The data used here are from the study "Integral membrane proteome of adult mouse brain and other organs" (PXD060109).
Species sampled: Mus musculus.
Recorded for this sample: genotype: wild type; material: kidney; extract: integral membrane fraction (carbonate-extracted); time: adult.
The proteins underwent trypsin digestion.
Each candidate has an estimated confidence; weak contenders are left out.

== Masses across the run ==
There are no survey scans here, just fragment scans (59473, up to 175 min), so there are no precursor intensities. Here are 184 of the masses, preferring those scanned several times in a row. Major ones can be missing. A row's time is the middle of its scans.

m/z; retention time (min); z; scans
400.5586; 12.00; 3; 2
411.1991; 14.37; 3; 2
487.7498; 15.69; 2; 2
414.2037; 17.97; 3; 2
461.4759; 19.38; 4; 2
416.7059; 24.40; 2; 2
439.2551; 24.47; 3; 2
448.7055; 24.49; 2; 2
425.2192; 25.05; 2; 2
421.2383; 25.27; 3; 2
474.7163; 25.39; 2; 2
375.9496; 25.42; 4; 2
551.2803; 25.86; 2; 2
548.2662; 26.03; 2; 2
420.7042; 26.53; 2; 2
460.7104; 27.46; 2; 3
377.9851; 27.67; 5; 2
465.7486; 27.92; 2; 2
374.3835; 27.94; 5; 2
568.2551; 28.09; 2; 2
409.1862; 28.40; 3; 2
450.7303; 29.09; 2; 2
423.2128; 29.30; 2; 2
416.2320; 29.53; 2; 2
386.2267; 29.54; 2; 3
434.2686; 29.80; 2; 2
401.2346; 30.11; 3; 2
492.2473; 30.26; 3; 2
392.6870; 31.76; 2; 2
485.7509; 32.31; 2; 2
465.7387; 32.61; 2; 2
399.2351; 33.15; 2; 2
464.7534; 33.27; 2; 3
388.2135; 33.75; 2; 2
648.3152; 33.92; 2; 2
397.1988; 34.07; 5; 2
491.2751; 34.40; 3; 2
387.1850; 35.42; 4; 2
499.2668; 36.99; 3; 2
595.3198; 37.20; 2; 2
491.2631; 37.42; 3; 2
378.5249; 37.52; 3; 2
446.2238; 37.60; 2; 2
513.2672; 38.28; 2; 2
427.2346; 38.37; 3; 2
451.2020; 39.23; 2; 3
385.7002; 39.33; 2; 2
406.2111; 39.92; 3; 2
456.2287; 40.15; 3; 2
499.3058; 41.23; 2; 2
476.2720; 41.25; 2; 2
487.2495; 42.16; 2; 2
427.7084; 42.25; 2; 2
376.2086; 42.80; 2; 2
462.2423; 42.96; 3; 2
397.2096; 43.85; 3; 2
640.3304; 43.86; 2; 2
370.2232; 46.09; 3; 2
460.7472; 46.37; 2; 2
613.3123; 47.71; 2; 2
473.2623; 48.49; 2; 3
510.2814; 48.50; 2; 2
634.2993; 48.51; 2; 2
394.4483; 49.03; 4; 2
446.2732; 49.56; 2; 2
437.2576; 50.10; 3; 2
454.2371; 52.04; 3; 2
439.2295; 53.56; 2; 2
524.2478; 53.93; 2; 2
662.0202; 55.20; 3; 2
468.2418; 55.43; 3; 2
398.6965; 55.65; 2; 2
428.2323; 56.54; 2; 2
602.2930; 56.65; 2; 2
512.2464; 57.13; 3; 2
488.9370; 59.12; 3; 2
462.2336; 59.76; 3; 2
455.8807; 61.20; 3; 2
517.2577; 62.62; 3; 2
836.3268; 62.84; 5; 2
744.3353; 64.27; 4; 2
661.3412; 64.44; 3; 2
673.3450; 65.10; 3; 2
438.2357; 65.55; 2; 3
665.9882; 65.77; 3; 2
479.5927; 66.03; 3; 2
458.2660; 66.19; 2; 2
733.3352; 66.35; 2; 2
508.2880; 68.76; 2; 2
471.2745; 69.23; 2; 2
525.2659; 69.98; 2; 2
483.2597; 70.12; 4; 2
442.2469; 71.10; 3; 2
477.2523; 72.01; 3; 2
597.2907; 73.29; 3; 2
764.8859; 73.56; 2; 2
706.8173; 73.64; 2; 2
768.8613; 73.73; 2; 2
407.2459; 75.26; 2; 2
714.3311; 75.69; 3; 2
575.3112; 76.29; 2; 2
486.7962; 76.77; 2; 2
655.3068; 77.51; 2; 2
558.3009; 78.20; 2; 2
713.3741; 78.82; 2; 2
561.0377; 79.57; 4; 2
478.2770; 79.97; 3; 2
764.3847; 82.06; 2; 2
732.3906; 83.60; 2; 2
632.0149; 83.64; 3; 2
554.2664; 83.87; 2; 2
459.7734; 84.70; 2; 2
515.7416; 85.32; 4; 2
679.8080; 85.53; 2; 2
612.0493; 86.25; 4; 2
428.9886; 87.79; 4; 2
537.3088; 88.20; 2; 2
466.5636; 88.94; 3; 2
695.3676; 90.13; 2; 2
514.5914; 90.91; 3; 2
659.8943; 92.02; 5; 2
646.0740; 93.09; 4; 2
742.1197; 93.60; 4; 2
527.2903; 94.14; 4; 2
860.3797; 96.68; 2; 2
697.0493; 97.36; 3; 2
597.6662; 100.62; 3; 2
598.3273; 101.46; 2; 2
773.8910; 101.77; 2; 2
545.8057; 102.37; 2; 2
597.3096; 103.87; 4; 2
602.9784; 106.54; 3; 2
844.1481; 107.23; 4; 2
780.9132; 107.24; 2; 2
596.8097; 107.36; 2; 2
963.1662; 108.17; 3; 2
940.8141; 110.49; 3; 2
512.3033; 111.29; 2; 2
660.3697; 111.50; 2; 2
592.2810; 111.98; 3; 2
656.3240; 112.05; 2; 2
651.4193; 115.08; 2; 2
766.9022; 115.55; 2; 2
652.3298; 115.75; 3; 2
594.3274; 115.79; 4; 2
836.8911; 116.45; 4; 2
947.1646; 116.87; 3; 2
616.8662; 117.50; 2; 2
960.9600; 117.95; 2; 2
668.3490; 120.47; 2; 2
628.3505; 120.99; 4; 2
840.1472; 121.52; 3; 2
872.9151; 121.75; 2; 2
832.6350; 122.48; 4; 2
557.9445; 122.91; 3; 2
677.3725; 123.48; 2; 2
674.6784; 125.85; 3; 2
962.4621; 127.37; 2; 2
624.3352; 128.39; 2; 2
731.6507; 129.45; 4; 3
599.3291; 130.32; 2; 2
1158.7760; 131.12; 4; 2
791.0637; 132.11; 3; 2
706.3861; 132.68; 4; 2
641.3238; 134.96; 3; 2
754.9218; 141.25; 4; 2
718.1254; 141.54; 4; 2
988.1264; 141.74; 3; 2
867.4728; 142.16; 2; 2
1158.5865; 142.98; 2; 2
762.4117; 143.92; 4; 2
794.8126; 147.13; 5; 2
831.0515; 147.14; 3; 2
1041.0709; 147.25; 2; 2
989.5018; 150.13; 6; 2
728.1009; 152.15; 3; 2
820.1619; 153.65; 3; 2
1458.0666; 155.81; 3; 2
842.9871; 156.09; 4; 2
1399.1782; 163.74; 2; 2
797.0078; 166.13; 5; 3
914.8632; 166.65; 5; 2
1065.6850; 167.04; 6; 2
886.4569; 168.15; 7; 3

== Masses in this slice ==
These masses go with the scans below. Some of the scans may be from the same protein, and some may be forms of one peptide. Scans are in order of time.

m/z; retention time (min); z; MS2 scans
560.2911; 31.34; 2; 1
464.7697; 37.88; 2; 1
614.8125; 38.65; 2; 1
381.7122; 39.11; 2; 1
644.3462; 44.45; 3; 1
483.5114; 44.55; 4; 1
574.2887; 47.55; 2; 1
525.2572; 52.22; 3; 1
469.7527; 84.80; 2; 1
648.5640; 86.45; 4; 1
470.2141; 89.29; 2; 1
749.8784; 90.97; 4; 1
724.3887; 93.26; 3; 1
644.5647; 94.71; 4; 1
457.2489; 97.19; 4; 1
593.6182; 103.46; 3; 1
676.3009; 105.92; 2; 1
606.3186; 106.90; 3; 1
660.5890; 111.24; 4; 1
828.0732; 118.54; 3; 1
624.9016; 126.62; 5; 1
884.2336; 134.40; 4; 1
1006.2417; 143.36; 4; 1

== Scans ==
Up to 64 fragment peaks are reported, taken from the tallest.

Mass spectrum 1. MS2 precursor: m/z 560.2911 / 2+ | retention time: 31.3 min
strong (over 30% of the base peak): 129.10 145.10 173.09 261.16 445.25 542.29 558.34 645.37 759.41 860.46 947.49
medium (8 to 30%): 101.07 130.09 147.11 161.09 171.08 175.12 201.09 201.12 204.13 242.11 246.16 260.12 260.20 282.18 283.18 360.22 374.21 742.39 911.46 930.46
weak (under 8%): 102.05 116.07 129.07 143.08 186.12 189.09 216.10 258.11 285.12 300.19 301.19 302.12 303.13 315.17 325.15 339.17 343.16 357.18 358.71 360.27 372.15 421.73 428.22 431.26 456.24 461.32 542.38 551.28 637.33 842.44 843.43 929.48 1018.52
Candidates, best first:
#1 TASTNSIAQAR: 99%
Marked peaks:
ion	m/z
y(1)	175.12
y(2)	246.16
y(3)	374.21
y(4)	445.25
y(5)	558.34
y(6)	645.37
y(7)	759.41
y(8)	860.46
y(9)	947.49
y(10)	1018.52
b(2)	173.09
b(3)	260.12
y(3)-NH3	357.18
y(4)-NH3	428.22
y(7)-NH3	742.39
y(8)-H2O	842.44
y(8)-NH3	843.43
y(8)-H2O++	421.73
y(9)-H2O	929.48
y(9)-NH3	930.46
b(3)-H2O	242.11
b(4)-H2O	343.16
a(2)	145.10
parent-H2O++	551.28
internal-ST-CO	161.09
internal-ST-H2O	171.08
internal-ST	189.09
internal-SI	201.12
internal-TN	216.10
internal-STN-H2O	285.12
internal-STN	303.13
internal-NSI	315.17
Imm-Q	101.07

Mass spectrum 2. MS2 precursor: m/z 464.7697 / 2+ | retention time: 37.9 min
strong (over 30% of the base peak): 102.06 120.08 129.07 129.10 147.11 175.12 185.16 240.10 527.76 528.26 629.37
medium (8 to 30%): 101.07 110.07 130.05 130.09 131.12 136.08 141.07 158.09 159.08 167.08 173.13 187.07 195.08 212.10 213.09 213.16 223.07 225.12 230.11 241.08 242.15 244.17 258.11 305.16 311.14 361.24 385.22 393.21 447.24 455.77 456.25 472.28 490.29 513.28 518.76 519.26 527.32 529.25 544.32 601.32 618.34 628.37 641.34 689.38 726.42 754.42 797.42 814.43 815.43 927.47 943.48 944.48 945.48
Candidates, best first:
#1 [Formyl]-RTVQQLR: 20%
#2 QIRDGALR: 10%
The fragments do not clearly separate these candidates.
Marked peaks under the best match:
ion	m/z
y(1)	175.12
y(4)	544.32
b(3)	385.22
b(4)	513.28
b(5)	641.34
b(6)	754.42
y(1)-NH3	158.09
y(6)-H2O	726.42
parent-H2O++	455.77
parent-NH3++	456.25
Imm-Q	101.07

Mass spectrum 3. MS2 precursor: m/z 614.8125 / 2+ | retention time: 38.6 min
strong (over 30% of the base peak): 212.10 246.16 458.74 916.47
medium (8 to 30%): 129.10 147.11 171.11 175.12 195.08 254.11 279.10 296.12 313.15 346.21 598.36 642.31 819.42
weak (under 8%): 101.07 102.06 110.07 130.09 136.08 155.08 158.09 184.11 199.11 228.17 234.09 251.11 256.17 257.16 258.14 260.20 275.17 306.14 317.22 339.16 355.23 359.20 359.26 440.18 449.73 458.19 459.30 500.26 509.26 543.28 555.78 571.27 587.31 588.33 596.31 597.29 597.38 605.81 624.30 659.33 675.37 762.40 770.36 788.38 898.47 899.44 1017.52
Candidates, best first:
#1 NPTPGSSELAQK: 99%
Marked peaks:
ion	m/z
y(1)	147.11
y(2)	275.17
y(3)	346.21
y(5)	588.33
y(6)	675.37
y(7)	762.40
y(8)	819.42
y(9)	916.47
y(9)++	458.74
y(10)	1017.52
y(10)++	509.26
b(2)	212.10
b(3)	313.15
y(1)-H2O	129.10
y(1)-NH3	130.09
y(2)-H2O	257.16
y(2)-NH3	258.14
y(9)-H2O	898.47
y(9)-NH3	899.44
y(9)-H2O++	449.73
y(10)-H2O++	500.26
b(2)-NH3	195.08
b(3)-NH3	296.12
a(2)	184.11
parent-H2O++	605.81
internal-PG	155.08
internal-PT-CO	171.11
internal-PT	199.11
internal-PGSSE	458.19
internal-PGSSEL	571.27
Imm-Q	101.07
Imm-E	102.06

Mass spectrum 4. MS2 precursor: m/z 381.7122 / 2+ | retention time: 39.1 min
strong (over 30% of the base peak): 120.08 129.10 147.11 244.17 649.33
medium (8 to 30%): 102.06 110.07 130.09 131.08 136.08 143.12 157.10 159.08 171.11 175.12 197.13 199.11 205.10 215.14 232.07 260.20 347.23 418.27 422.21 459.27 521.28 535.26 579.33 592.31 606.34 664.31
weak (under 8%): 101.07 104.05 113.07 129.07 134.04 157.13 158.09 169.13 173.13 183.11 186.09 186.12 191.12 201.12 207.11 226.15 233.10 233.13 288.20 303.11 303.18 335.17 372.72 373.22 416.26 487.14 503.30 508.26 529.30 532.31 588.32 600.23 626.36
Candidates, best first:
#1 LAC[Carbamidomethyl]ASIK: 99%
Marked peaks:
ion	m/z
y(1)	147.11
y(2)	260.20
y(3)	347.23
y(4)	418.27
y(6)	649.33
y(1)-H2O	129.10
y(1)-NH3	130.09
y(4)-NH3++	201.12
a(2)	157.13
internal-AC[Carbamidomethyl]A	303.11

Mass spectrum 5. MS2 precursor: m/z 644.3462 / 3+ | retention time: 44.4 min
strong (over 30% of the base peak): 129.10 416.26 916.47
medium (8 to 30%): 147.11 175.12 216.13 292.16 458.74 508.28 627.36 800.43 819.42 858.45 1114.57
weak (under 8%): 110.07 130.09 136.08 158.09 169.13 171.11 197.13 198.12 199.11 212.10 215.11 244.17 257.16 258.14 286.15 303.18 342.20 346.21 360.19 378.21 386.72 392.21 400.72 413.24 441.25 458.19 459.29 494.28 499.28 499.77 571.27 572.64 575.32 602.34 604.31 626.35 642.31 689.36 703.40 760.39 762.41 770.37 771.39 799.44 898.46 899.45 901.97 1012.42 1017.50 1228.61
Against scan 3, this peptide measures about 702.41 Da heavier. Recurring here: that scan's y(1), y(3), y(7), y(8), y(9) and y(9)++.
Candidates, best first:
#1 KSPVYKNPTPGSSELAQK: 99%
Marked peaks:
ion	m/z
y(1)	147.11
y(3)	346.21
y(4)	459.29
y(7)	762.41
y(8)	819.42
y(9)	916.47
y(9)++	458.74
y(11)	1114.57
y(12)	1228.61
y(14)++	760.39
y(16)++	858.45
y(16)+++	572.64
y(17)++	901.97
b(2)	216.13
b(5)	575.32
b(9)++	508.28
y(1)-H2O	129.10
y(1)-NH3	130.09
y(2)-H2O	257.16
y(2)-NH3	258.14
y(9)-H2O	898.46
y(9)-NH3	899.45
b(2)-H2O	198.12
b(2)-NH3	199.11
b(7)-H2O	799.44
b(7)-NH3	800.43
b(7)-NH3++	400.72
b(9)-H2O++	499.28
b(9)-NH3++	499.77
internal-PV-CO	169.13
internal-PV	197.13
internal-NP	212.10
internal-YK	292.16
internal-PVY	360.19
internal-KNPT	441.25
internal-PGSSE	458.19
internal-PGSSEL	571.27
Imm-Y	136.08

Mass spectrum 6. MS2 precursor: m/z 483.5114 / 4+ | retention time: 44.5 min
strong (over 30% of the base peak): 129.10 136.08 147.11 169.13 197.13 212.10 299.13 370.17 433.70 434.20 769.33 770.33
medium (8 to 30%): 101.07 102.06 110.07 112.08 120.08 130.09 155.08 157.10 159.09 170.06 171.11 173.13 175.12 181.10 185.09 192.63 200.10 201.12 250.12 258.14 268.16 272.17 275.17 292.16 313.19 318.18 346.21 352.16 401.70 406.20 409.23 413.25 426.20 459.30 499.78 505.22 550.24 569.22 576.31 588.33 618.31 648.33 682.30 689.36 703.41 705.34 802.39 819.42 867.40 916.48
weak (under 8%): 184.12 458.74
Same neutral mass as scan 5, at another charge and at about the same time. Shared peaks include scan 5's y(1), y(3), y(4), y(8), y(9) and y(9)++.
Candidates, best first:
#1 KSPVYKNPTPGSSELAQK: 99%
Marked peaks:
ion	m/z
y(1)	147.11
y(2)	275.17
y(3)	346.21
y(4)	459.30
y(5)	588.33
y(8)	819.42
y(9)	916.48
y(9)++	458.74
b(3)	313.19
b(3)++	157.10
b(6)	703.41
b(7)++	409.23
y(1)-H2O	129.10
y(1)-NH3	130.09
y(2)-NH3	258.14
y(8)-NH3	802.39
y(8)-NH3++	401.70
b(9)-NH3++	499.78
b(11)-H2O++	576.31
Imm-Q	101.07
Imm-E	102.06
Imm-Y	136.08

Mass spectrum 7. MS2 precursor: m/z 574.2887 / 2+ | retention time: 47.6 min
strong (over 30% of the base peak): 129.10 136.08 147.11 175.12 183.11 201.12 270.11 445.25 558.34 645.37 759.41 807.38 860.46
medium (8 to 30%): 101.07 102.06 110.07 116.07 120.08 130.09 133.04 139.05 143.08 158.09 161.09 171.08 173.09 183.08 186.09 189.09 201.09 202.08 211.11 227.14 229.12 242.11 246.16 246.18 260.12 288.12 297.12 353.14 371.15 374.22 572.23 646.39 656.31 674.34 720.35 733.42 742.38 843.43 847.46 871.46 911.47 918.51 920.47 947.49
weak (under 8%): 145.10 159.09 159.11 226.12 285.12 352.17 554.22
Against scan 1, this peptide measures about 28.00 Da heavier. Recurring here: scan 1's y(2), y(3), y(4), y(5), y(6), y(7), y(8) and y(9). Moved by the same mass: that scan's b(2) to 201.09, b(3) to 288.12.
Candidates, best first:
#1 [Formyl]-TASTNSIAQAR: 90%
Marked peaks:
ion	m/z
y(1)	175.12
y(2)	246.16
y(3)	374.22
y(4)	445.25
y(5)	558.34
y(6)	645.37
y(7)	759.41
y(8)	860.46
y(9)	947.49
b(2)	201.09
b(3)	288.12
y(1)-NH3	158.09
y(7)-NH3	742.38
y(8)-NH3	843.43
b(2)-H2O	183.08
b(3)-H2O	270.11
b(4)-H2O	371.15
b(6)-H2O	572.23
a(1)	102.06
a(2)	173.09
a(3)	260.12
internal-ST-CO	161.09
internal-ST-H2O	171.08
internal-SI-H2O	183.11
internal-ST	189.09
internal-SI	201.12
internal-NS	202.08
Imm-Q	101.07

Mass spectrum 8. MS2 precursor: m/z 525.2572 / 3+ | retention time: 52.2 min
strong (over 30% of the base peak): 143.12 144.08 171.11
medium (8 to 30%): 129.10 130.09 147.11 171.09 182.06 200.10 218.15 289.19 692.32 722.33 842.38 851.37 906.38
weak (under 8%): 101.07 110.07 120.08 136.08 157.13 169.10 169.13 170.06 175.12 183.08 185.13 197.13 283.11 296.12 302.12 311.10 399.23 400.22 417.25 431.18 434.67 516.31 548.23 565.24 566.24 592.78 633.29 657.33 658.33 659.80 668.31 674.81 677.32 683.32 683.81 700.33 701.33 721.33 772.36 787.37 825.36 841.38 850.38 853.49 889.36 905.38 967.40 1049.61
Candidates, best first: unknown

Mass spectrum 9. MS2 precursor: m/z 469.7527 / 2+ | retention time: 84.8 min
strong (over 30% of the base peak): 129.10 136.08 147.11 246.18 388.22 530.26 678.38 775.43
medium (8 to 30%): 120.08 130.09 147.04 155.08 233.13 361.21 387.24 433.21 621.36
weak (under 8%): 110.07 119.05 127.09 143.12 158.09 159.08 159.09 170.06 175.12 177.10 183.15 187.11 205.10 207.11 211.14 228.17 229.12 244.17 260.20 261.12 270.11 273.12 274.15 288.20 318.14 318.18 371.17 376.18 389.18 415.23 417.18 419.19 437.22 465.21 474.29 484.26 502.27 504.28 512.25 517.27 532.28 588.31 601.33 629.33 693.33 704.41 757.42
Candidates, best first:
#1 YPGFIDVK: 99%
Marked peaks:
ion	m/z
y(1)	147.11
y(2)	246.18
y(3)	361.21
y(4)	474.29
y(5)	621.36
y(6)	678.38
y(7)	775.43
y(7)++	388.22
b(2)	261.12
b(3)	318.14
b(4)	465.21
b(6)	693.33
y(1)-H2O	129.10
y(1)-NH3	130.09
y(2)-H2O	228.17
y(7)-H2O	757.42
a(2)	233.13
a(4)	437.22
internal-PG-CO	127.09
internal-PG	155.08
internal-GF-CO	177.10
internal-GF	205.10
internal-ID	229.12
internal-GFI	318.18
internal-FID	376.18
internal-PGFI	415.23
internal-GFID	433.21
internal-PGFID	530.26
internal-PGFIDV	629.33
Imm-F	120.08
Imm-Y	136.08

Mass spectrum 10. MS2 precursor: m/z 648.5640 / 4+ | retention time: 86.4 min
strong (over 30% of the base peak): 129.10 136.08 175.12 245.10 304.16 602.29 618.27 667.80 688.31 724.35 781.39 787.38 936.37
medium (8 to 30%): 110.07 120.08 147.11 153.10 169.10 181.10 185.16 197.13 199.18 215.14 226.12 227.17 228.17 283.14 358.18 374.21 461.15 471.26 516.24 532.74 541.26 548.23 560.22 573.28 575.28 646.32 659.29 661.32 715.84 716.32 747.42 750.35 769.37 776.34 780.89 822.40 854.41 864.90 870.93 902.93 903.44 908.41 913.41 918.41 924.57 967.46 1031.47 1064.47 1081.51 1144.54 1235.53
Candidates, best first:
#1 VKDTEDVPM[Oxidation]ILVGNKC[Carbamidomethyl]DLEDER: 99%
Marked peaks:
ion	m/z
y(1)	175.12
y(2)	304.16
y(4)	548.23
y(5)	661.32
y(6)	776.34
y(7)	936.37
y(8)	1064.47
y(8)++	532.74
y(10)	1235.53
y(10)++	618.27
y(11)++	667.80
y(12)++	724.35
y(13)++	780.89
y(14)++	854.41
y(15)++	902.93
y(15)+++	602.29
y(19)+++	750.35
b(2)	228.17
b(5)	573.28
b(6)	688.31
b(7)	787.38
b(9)	1031.47
b(9)++	516.24
b(10)	1144.54
y(11)-NH3++	659.29
y(12)-NH3++	715.84
y(14)-CH4SO++	822.40
y(15)-CH4SO++	870.93
b(7)-H2O	769.37
internal-VP	197.13
internal-IL-CO	199.18
internal-IL	227.17
internal-PM[Oxidation]	245.10
internal-PM[Oxidation]I	358.18
internal-M[Oxidation]IL	374.21
internal-DTED	461.15
internal-PM[Oxidation]IL	471.26
y(13)++ iso1	781.39

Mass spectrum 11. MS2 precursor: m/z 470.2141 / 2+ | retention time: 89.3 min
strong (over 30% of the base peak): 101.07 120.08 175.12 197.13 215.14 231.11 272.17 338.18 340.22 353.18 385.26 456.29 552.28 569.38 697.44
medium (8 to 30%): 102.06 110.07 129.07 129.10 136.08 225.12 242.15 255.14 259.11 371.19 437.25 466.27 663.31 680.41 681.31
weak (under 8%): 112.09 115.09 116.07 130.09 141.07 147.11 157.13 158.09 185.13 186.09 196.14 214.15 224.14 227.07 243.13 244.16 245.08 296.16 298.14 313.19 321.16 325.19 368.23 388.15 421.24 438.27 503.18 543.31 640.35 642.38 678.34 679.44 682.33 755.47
Candidates, best first:
#1 [Gln->pyro-Glu]-QFEDVYR: 99%
Marked peaks:
ion	m/z
y(1)	175.12
y(2)	338.18
y(3)	437.25
y(4)	552.28
b(2)	259.11
b(3)	388.15
b(4)	503.18
y(1)-NH3	158.09
y(2)-NH3	321.16
y(5)-H2O	663.31
a(2)	231.11
Imm-Q	101.07
Imm-E	102.06
Imm-R-NH3	112.09
Imm-F	120.08
Imm-Y	136.08
Likely interfering peptide: ELQLALPR (2+), giving b(2) 243.13, y(2) 272.17, b(3) 371.19, y(3) 385.26, y(4) 456.29, y(5) 569.38, y(6) 697.44

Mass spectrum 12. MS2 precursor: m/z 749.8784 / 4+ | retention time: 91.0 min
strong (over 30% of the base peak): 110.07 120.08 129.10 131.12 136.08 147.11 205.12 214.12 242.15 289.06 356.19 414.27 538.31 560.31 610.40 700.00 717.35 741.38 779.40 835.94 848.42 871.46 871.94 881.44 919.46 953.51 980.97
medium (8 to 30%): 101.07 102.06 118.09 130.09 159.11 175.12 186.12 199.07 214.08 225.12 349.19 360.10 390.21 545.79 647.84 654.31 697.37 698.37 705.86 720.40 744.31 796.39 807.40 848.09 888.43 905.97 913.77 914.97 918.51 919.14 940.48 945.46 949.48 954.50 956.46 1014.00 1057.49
Candidates, best first:
#1 LQNVGVHVTHHHVEDGFHGTFSFPGLK: 90%
Marked peaks:
ion	m/z
y(1)	147.11
y(3)++	159.11
y(4)	414.27
y(9)	953.51
y(10)++	545.79
y(12)++	647.84
y(17)++	956.46
y(19)+++	717.35
y(23)+++	848.09
b(2)	242.15
b(3)	356.19
y(1)-H2O	129.10
y(1)-NH3	130.09
b(2)-NH3	225.12
b(17)-NH3++	945.46
Imm-Q	101.07
Imm-E	102.06
Imm-H	110.07
Imm-F	120.08
y(23)+++ iso1	848.42

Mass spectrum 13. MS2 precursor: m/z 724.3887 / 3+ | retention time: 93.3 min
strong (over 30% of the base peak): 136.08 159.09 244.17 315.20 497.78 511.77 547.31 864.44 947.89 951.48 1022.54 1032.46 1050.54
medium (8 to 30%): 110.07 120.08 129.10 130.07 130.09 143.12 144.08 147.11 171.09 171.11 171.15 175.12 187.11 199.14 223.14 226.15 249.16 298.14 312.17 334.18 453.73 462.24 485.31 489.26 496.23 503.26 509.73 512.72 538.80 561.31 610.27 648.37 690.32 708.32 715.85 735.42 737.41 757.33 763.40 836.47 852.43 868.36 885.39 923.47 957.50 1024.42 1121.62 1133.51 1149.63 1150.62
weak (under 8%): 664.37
Candidates, best first:
#1 WTAHKLDAVVVSTDYGLAPK: 99%
Marked peaks:
ion	m/z
y(1)	147.11
y(2)	244.17
y(3)	315.20
y(5)	485.31
y(6)	648.37
y(7)	763.40
y(8)	864.44
y(9)	951.48
y(10)	1050.54
b(4)	496.23
b(6)	737.41
b(7)	852.43
b(8)	923.47
b(8)++	462.24
b(9)	1022.54
b(9)++	511.77
b(10)	1121.62
b(10)++	561.31
y(1)-H2O	129.10
y(1)-NH3	130.09
y(2)-H2O	226.15
b(9)-NH3++	503.26
internal-AV-CO	143.12
internal-AV	171.11
internal-VV-CO	171.15
internal-VS	187.11
internal-VV	199.14
internal-YGL	334.18
Imm-H	110.07
Imm-Y	136.08
Imm-W	159.09

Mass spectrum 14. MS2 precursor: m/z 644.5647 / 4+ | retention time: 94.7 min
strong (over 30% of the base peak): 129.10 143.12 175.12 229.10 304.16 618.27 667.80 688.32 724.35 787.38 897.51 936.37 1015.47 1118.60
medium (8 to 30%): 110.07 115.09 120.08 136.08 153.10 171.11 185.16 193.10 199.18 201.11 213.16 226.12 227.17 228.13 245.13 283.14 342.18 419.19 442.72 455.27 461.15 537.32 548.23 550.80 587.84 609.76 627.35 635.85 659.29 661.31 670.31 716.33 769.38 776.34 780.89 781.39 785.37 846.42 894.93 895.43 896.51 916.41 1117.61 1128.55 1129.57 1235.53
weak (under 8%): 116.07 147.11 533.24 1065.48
Relative to scan 10, this peptide measures about 16.00 Da lighter. Recurring here: scan 10's y(5), y(6), y(7), y(10), y(10)++, y(11)++, y(12)++ and y(13)++. Moved by the same mass, divided by the ion's charge: scan 10's b(9) to 1015.47, b(10) to 1128.55, y(15)++ to 894.93.
Candidates, best first:
#1 VKDTEDVPMILVGNKC[Carbamidomethyl]DLEDER: 98%
Marked peaks:
ion	m/z
y(1)	175.12
y(2)	304.16
y(3)	419.19
y(4)	548.23
y(5)	661.31
y(6)	776.34
y(7)	936.37
y(10)	1235.53
y(10)++	618.27
y(11)++	667.80
y(12)++	724.35
y(13)++	780.89
y(15)++	894.93
b(6)	688.32
b(7)	787.38
b(8)++	442.72
b(9)	1015.47
b(10)	1128.55
y(10)-NH3++	609.76
y(11)-NH3++	659.29
b(6)-H2O	670.31
b(7)-H2O	769.38
internal-LV-CO	185.16
internal-IL-CO	199.18
internal-PM-CO	201.11
internal-LV	213.16
internal-IL	227.17
internal-PM	229.10
internal-MI	245.13
internal-PMI	342.18
internal-PMIL	455.27
internal-DTED	461.15
y(13)++ iso1	781.39
y(15)++ iso1	895.43

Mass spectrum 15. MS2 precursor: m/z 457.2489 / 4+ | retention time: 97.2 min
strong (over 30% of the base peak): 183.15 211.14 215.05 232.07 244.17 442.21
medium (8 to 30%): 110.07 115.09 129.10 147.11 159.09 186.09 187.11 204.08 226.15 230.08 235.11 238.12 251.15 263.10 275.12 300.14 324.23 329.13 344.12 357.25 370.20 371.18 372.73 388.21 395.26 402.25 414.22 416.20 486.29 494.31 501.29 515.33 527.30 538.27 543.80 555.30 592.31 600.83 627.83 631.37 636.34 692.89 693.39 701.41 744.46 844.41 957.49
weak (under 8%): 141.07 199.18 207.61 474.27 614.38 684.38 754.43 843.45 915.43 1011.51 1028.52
Candidates, best first:
#1 AC[Carbamidomethyl]PLLANDNILHHLPK: 99%
Marked peaks:
ion	m/z
y(1)	147.11
y(2)	244.17
y(3)	357.25
y(4)	494.31
y(5)	631.37
y(6)	744.46
y(6)++	372.73
y(8)++	486.29
y(9)++	543.80
y(10)++	600.83
y(11)++	636.34
y(12)++	692.89
b(2)	232.07
b(3)	329.13
b(4)	442.21
b(5)	555.30
y(1)-H2O	129.10
y(2)-H2O	226.15
y(10)-NH3++	592.31
y(11)-NH3++	627.83
a(2)	204.08
a(4)	414.22
a(5)	527.30
internal-PL-CO	183.15
internal-AN	186.09
internal-PL	211.14
internal-ND	230.08
internal-LH	251.15
internal-HH	275.12
internal-PLL	324.23
internal-NDN	344.12
internal-LHH	388.21
internal-PLLA	395.26
internal-ILHH	501.29
Imm-H	110.07
y(12)++ iso1	693.39

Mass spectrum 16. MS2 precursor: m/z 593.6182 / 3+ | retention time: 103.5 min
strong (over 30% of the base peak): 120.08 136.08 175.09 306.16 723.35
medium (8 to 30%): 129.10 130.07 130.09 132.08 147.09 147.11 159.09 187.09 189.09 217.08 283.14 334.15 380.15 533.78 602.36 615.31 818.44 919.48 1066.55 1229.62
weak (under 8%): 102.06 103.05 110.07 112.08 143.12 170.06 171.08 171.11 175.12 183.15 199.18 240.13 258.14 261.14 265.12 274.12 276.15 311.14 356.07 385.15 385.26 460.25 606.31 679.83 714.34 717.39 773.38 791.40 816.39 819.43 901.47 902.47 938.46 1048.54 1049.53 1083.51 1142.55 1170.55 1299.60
Candidates, best first:
#1 FWSEYFTTDRGLEK: 99%
Marked peaks:
ion	m/z
y(1)	147.11
y(2)	276.15
y(5)	602.36
y(6)	717.39
y(7)	818.44
y(8)	919.48
y(8)++	460.25
y(9)	1066.55
y(9)++	533.78
y(10)	1229.62
y(10)++	615.31
y(11)++	679.83
y(12)++	723.35
y(13)++	816.39
b(2)	334.15
y(1)-H2O	129.10
y(1)-NH3	130.09
y(2)-H2O	258.14
y(8)-H2O	901.47
y(9)-H2O	1048.54
y(9)-NH3	1049.53
y(10)-H2O++	606.31
y(12)-H2O++	714.34
a(2)	306.16
internal-GL-CO	143.12
internal-GL	171.11
internal-SE-CO	189.09
internal-SE	217.08
internal-WS	274.12
internal-YF-CO	283.14
internal-YF	311.14
internal-SEY	380.15
Imm-E	102.06
Imm-F	120.08
Imm-Y	136.08
Imm-W	159.09

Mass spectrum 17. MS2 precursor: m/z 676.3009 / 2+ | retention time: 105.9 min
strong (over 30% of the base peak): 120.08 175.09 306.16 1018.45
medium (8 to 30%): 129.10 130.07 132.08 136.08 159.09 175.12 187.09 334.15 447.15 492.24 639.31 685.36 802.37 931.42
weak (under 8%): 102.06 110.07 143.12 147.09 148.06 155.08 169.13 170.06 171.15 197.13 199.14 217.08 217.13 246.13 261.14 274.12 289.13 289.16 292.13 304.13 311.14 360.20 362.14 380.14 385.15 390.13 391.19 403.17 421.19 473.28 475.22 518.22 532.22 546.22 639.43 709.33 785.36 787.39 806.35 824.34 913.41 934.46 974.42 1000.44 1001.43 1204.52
Relative to scan 16, this peptide measures about 427.25 Da lighter. The peaks in common include scan 16's b(2). Moved by the same mass: that scan's y(5) to 175.12 (y(1) here), y(7) to 391.19 (y(3) here), y(8) to 492.24 (y(4) here), y(9) to 639.31 (y(5) here), y(10) to 802.37 (y(6) here).
Candidates, best first:
#1 FWSEYFTTDR: 99%
Marked peaks:
ion	m/z
y(1)	175.12
y(3)	391.19
y(4)	492.24
y(5)	639.31
y(6)	802.37
y(7)	931.42
y(8)	1018.45
y(9)	1204.52
b(2)	334.15
b(3)	421.19
y(4)-NH3	475.22
y(7)-H2O	913.41
y(8)-H2O	1000.44
y(8)-NH3	1001.43
b(4)-H2O	532.22
a(2)	306.16
internal-SE	217.08
internal-YF	311.14
internal-SEY-H2O	362.14
internal-SEY	380.14
Imm-E	102.06
Imm-F	120.08
Imm-Y	136.08
Imm-W	159.09

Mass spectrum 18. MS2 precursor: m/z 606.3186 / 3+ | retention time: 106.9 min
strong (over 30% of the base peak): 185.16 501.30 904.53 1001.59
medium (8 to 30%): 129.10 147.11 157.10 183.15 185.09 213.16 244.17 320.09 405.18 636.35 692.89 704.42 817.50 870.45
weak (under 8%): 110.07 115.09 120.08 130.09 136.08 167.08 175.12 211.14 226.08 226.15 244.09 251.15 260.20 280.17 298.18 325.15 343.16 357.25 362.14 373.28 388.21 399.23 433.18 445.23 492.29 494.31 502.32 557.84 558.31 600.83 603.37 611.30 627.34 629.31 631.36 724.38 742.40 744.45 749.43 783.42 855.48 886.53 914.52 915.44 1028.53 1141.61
Relative to scan 15, the neutral mass is about 9.03 Da lighter. The peaks in common include that scan's y(2), y(3), y(4), y(5), y(6), y(10)++, y(11)++ and y(12)++. Moved by the same mass: scan 15's b(3) to 320.09, b(4) to 433.18.
Candidates, best first:
#1 AC[Trioxidation]PLLANDNILHHLPK: 85%
Marked peaks:
ion	m/z
y(1)	147.11
y(2)	244.17
y(3)	357.25
y(4)	494.31
y(5)	631.36
y(6)	744.45
y(10)++	600.83
y(11)++	636.35
y(12)++	692.89
y(13)++	749.43
b(3)	320.09
b(4)	433.18
y(1)-H2O	129.10
y(1)-NH3	130.09
y(2)-H2O	226.15
y(11)-H2O++	627.34
a(4)	405.18
Imm-H	110.07

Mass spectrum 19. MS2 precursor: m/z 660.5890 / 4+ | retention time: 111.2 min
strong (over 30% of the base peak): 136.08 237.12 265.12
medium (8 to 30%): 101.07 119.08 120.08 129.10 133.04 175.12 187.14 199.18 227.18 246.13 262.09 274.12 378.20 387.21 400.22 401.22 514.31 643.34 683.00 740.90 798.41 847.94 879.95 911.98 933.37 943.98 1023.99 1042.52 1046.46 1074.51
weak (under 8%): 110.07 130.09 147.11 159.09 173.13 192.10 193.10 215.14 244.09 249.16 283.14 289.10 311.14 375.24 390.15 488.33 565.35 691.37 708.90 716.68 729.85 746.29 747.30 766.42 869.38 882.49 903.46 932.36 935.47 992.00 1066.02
Candidates, best first:
#1 TYIITC[Carbamidomethyl]QYDVLRDDGLM[Oxidation]YVKR via the M+1 peak: 90%
Marked peaks:
ion	m/z
y(1)	175.12
y(4)	565.35
y(7)	882.49
y(11)++	691.37
y(12)++	740.90
y(13)++	798.41
y(14)++	879.95
y(15)++	943.98
y(16)++	1023.99
y(16)+++	683.00
y(17)++	1074.51
y(17)+++	716.68
b(2)	265.12
b(3)	378.20
y(12)-CH4SO++	708.90
y(13)-CH4SO++	766.42
y(14)-CH4SO++	847.94
y(15)-CH4SO++	911.98
y(15)-NH3++	935.47
y(16)-CH4SO++	992.00
y(17)-CH4SO++	1042.52
a(2)	237.12
internal-IT-CO	187.14
internal-II-CO	199.18
internal-IT	215.14
internal-II	227.18
internal-TC[Carbamidomethyl]	262.09
internal-C[Carbamidomethyl]Q	289.10
internal-TC[Carbamidomethyl]Q	390.15
Imm-Q	101.07
Imm-C(cam)	133.04
Imm-Y	136.08

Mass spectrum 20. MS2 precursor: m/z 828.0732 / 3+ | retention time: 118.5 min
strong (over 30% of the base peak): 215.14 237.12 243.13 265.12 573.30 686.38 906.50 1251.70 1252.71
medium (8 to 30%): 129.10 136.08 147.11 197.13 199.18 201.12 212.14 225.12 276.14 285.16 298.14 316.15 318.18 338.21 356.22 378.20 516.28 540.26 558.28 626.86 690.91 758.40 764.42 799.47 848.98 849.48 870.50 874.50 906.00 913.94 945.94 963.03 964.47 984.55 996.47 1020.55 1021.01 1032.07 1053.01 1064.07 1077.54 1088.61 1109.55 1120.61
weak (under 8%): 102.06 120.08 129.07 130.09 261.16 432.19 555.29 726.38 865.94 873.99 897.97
Candidates, best first:
#1 TYIITC[Carbamidomethyl]QYDVLRDDGLM[Oxidation]YVK: 90%
Marked peaks:
ion	m/z
y(1)	147.11
y(6)	726.38
y(15)++	945.94
y(16)++	996.47
y(17)++	1053.01
y(18)++	1109.55
b(2)	265.12
b(3)	378.20
y(1)-H2O	129.10
y(1)-NH3	130.09
y(15)-CH4SO++	913.94
y(16)-CH4SO++	964.47
y(17)-CH4SO++	1021.01
a(2)	237.12
Imm-Y	136.08
Likely interfering peptide: EILSDINGIM[Oxidation]KPGLNAILGPTGGGK (3+), giving b(2) 243.13, y(3) 261.16, b(3) 356.22, y(6) 516.28, b(5) 558.28, y(7) 573.30, y(8) 686.38, y(9) 799.47, y(10) 870.50, y(11) 984.55, y(14) 1251.70

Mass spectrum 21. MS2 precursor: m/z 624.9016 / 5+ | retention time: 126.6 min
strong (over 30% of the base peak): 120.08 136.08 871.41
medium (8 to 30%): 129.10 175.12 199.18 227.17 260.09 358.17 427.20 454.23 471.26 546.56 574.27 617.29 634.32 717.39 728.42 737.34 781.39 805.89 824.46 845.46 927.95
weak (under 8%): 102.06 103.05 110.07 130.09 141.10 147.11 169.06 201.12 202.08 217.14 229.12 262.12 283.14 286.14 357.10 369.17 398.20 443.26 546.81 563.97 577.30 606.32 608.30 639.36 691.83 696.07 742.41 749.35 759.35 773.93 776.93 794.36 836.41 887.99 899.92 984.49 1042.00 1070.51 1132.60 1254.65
Candidates, best first: no confident match

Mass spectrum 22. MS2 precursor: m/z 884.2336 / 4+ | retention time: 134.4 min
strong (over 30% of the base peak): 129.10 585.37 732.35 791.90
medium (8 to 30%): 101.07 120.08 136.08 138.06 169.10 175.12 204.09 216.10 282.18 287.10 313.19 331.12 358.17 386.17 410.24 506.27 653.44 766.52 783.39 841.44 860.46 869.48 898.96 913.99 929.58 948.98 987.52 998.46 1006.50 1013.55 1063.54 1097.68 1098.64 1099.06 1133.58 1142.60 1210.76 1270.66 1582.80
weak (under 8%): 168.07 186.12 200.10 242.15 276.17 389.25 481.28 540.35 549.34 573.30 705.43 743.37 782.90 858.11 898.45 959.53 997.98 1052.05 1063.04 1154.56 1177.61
Candidates, best first:
#1 LKVQALIYPALQALDTNVPSQQEGSHFPVLTR: 99%
Marked peaks:
ion	m/z
y(1)	175.12
y(2)	276.17
y(3)	389.25
y(5)	585.37
y(9)	1013.55
y(10)	1142.60
y(11)	1270.66
y(13)++	743.37
y(14)	1582.80
y(14)++	791.90
y(15)++	841.44
y(16)++	898.45
y(17)++	948.98
y(18)++	1006.50
y(19)++	1063.04
b(5)	540.35
b(6)	653.44
b(7)	766.52
b(8)	929.58
b(10)	1097.68
b(10)++	549.34
b(11)	1210.76
b(13)++	705.43
y(3)-H2O++	186.12
y(14)-H2O++	782.90
y(14)-NH3++	783.39
y(18)-NH3++	997.98
internal-PA	169.10
internal-QA	200.10
internal-TN	216.10
internal-LQ	242.15
internal-PAL	282.18
internal-QAL	313.19
internal-DTN	331.12
internal-PALQ	410.24
internal-PALQA	481.28
Imm-Q	101.07
Imm-F	120.08
Imm-Y	136.08
y(16)++ iso1	898.96
y(19)++ iso1	1063.54
Likely interfering peptide: GDNVYEFHLEFLDLVKPEPAYR (3+), giving b(3) 287.10, b(4) 386.17, y(4) 506.27, y(7) 860.46, y(8) 959.53

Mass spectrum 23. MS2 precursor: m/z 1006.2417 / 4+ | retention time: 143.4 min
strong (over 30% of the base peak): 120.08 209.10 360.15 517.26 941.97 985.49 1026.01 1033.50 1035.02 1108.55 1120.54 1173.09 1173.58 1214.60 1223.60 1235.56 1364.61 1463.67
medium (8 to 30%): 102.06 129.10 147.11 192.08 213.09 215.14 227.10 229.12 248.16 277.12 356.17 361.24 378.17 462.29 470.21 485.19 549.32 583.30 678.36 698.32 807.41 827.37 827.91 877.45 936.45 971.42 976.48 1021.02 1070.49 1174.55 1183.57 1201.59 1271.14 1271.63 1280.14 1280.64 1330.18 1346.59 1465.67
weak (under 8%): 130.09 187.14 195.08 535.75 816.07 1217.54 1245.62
Candidates, best first:
#1 AHFNLDESGVLSLDRVESVFETLVEDSPEEESTLTK: 99%
Marked peaks:
ion	m/z
y(1)	147.11
y(2)	248.16
y(3)	361.24
y(4)	462.29
y(5)	549.32
y(6)	678.36
y(7)	807.41
y(8)	936.45
y(9)	1033.50
y(9)++	517.26
y(10)	1120.54
y(11)	1235.56
y(12)	1364.61
y(13)	1463.67
b(2)	209.10
b(3)	356.17
b(4)	470.21
b(5)	583.30
b(6)	698.32
b(7)	827.37
b(9)	971.42
b(10)	1070.49
b(10)++	535.75
b(11)	1183.57
b(15)++	827.91
b(16)++	877.45
b(17)++	941.97
b(18)++	985.49
b(19)++	1035.02
b(20)++	1108.55
b(21)++	1173.09
b(22)++	1223.60
b(22)+++	816.07
b(23)++	1280.14
y(1)-H2O	129.10
y(1)-NH3	130.09
y(11)-H2O	1217.54
y(12)-H2O	1346.59
b(18)-H2O++	976.48
b(19)-H2O++	1026.01
b(22)-H2O++	1214.60
b(23)-H2O++	1271.14
b(23)-NH3++	1271.63
internal-TL-CO	187.14
internal-TL	215.14
internal-PE	227.10
internal-LD	229.12
internal-FE	277.12
internal-FET-H2O	360.15
internal-FET	378.17
internal-PEEE	485.19
Imm-E	102.06
Imm-F	120.08
b(23)++ iso1	1280.64

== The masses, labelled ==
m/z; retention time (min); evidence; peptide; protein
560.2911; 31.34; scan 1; TASTNSIAQAR; Gng12
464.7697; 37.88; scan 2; [Formyl]-RTVQQLR (only a guess); Gng12 (or a close relative), if the peptide is right
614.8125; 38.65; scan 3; NPTPGSSELAQK; Aadac
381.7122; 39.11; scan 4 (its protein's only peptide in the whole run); LAC[Carbamidomethyl]ASIK; Or52e8b (rests on one peptide)
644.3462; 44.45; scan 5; KSPVYKNPTPGSSELAQK; Aadac
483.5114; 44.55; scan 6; KSPVYKNPTPGSSELAQK; Aadac
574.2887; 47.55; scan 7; [Formyl]-TASTNSIAQAR; Gng12
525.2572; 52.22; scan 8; not assigned; -
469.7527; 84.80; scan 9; YPGFIDVK; Aadac
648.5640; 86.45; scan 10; VKDTEDVPM[Oxidation]ILVGNKC[Carbamidomethyl]DLEDER; Rap1a
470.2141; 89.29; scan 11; [Gln->pyro-Glu]-QFEDVYR; Aadac
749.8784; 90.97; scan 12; LQNVGVHVTHHHVEDGFHGTFSFPGLK; Aadac
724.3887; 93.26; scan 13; WTAHKLDAVVVSTDYGLAPK; Aadac
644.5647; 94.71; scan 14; VKDTEDVPMILVGNKC[Carbamidomethyl]DLEDER; Rap1a
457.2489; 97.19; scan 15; AC[Carbamidomethyl]PLLANDNILHHLPK; Aadac
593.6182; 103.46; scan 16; FWSEYFTTDRGLEK; Aadac
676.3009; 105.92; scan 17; FWSEYFTTDR; Aadac
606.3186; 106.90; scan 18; AC[Trioxidation]PLLANDNILHHLPK; Aadac
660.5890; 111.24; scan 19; TYIITC[Carbamidomethyl]QYDVLRDDGLM[Oxidation]YVKR via the M+1 peak; Aadac
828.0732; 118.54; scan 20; TYIITC[Carbamidomethyl]QYDVLRDDGLM[Oxidation]YVK; Aadac
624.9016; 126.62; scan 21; not assigned; -
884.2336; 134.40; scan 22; LKVQALIYPALQALDTNVPSQQEGSHFPVLTR; Aadac
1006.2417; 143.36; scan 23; AHFNLDESGVLSLDRVESVFETLVEDSPEEESTLTK; Hyou1

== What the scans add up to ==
- Scans 3, 5, 6, 9, 11, 12, 13, 15, 16, 17, 18, 19, 20 and 22: 12 peptides of Arylacetamide deacetylase (Aadac, Q99PG0). These scans cover residues 130-149, 155-161, 211-242, 248-261 and 292-381 of its 398 residues.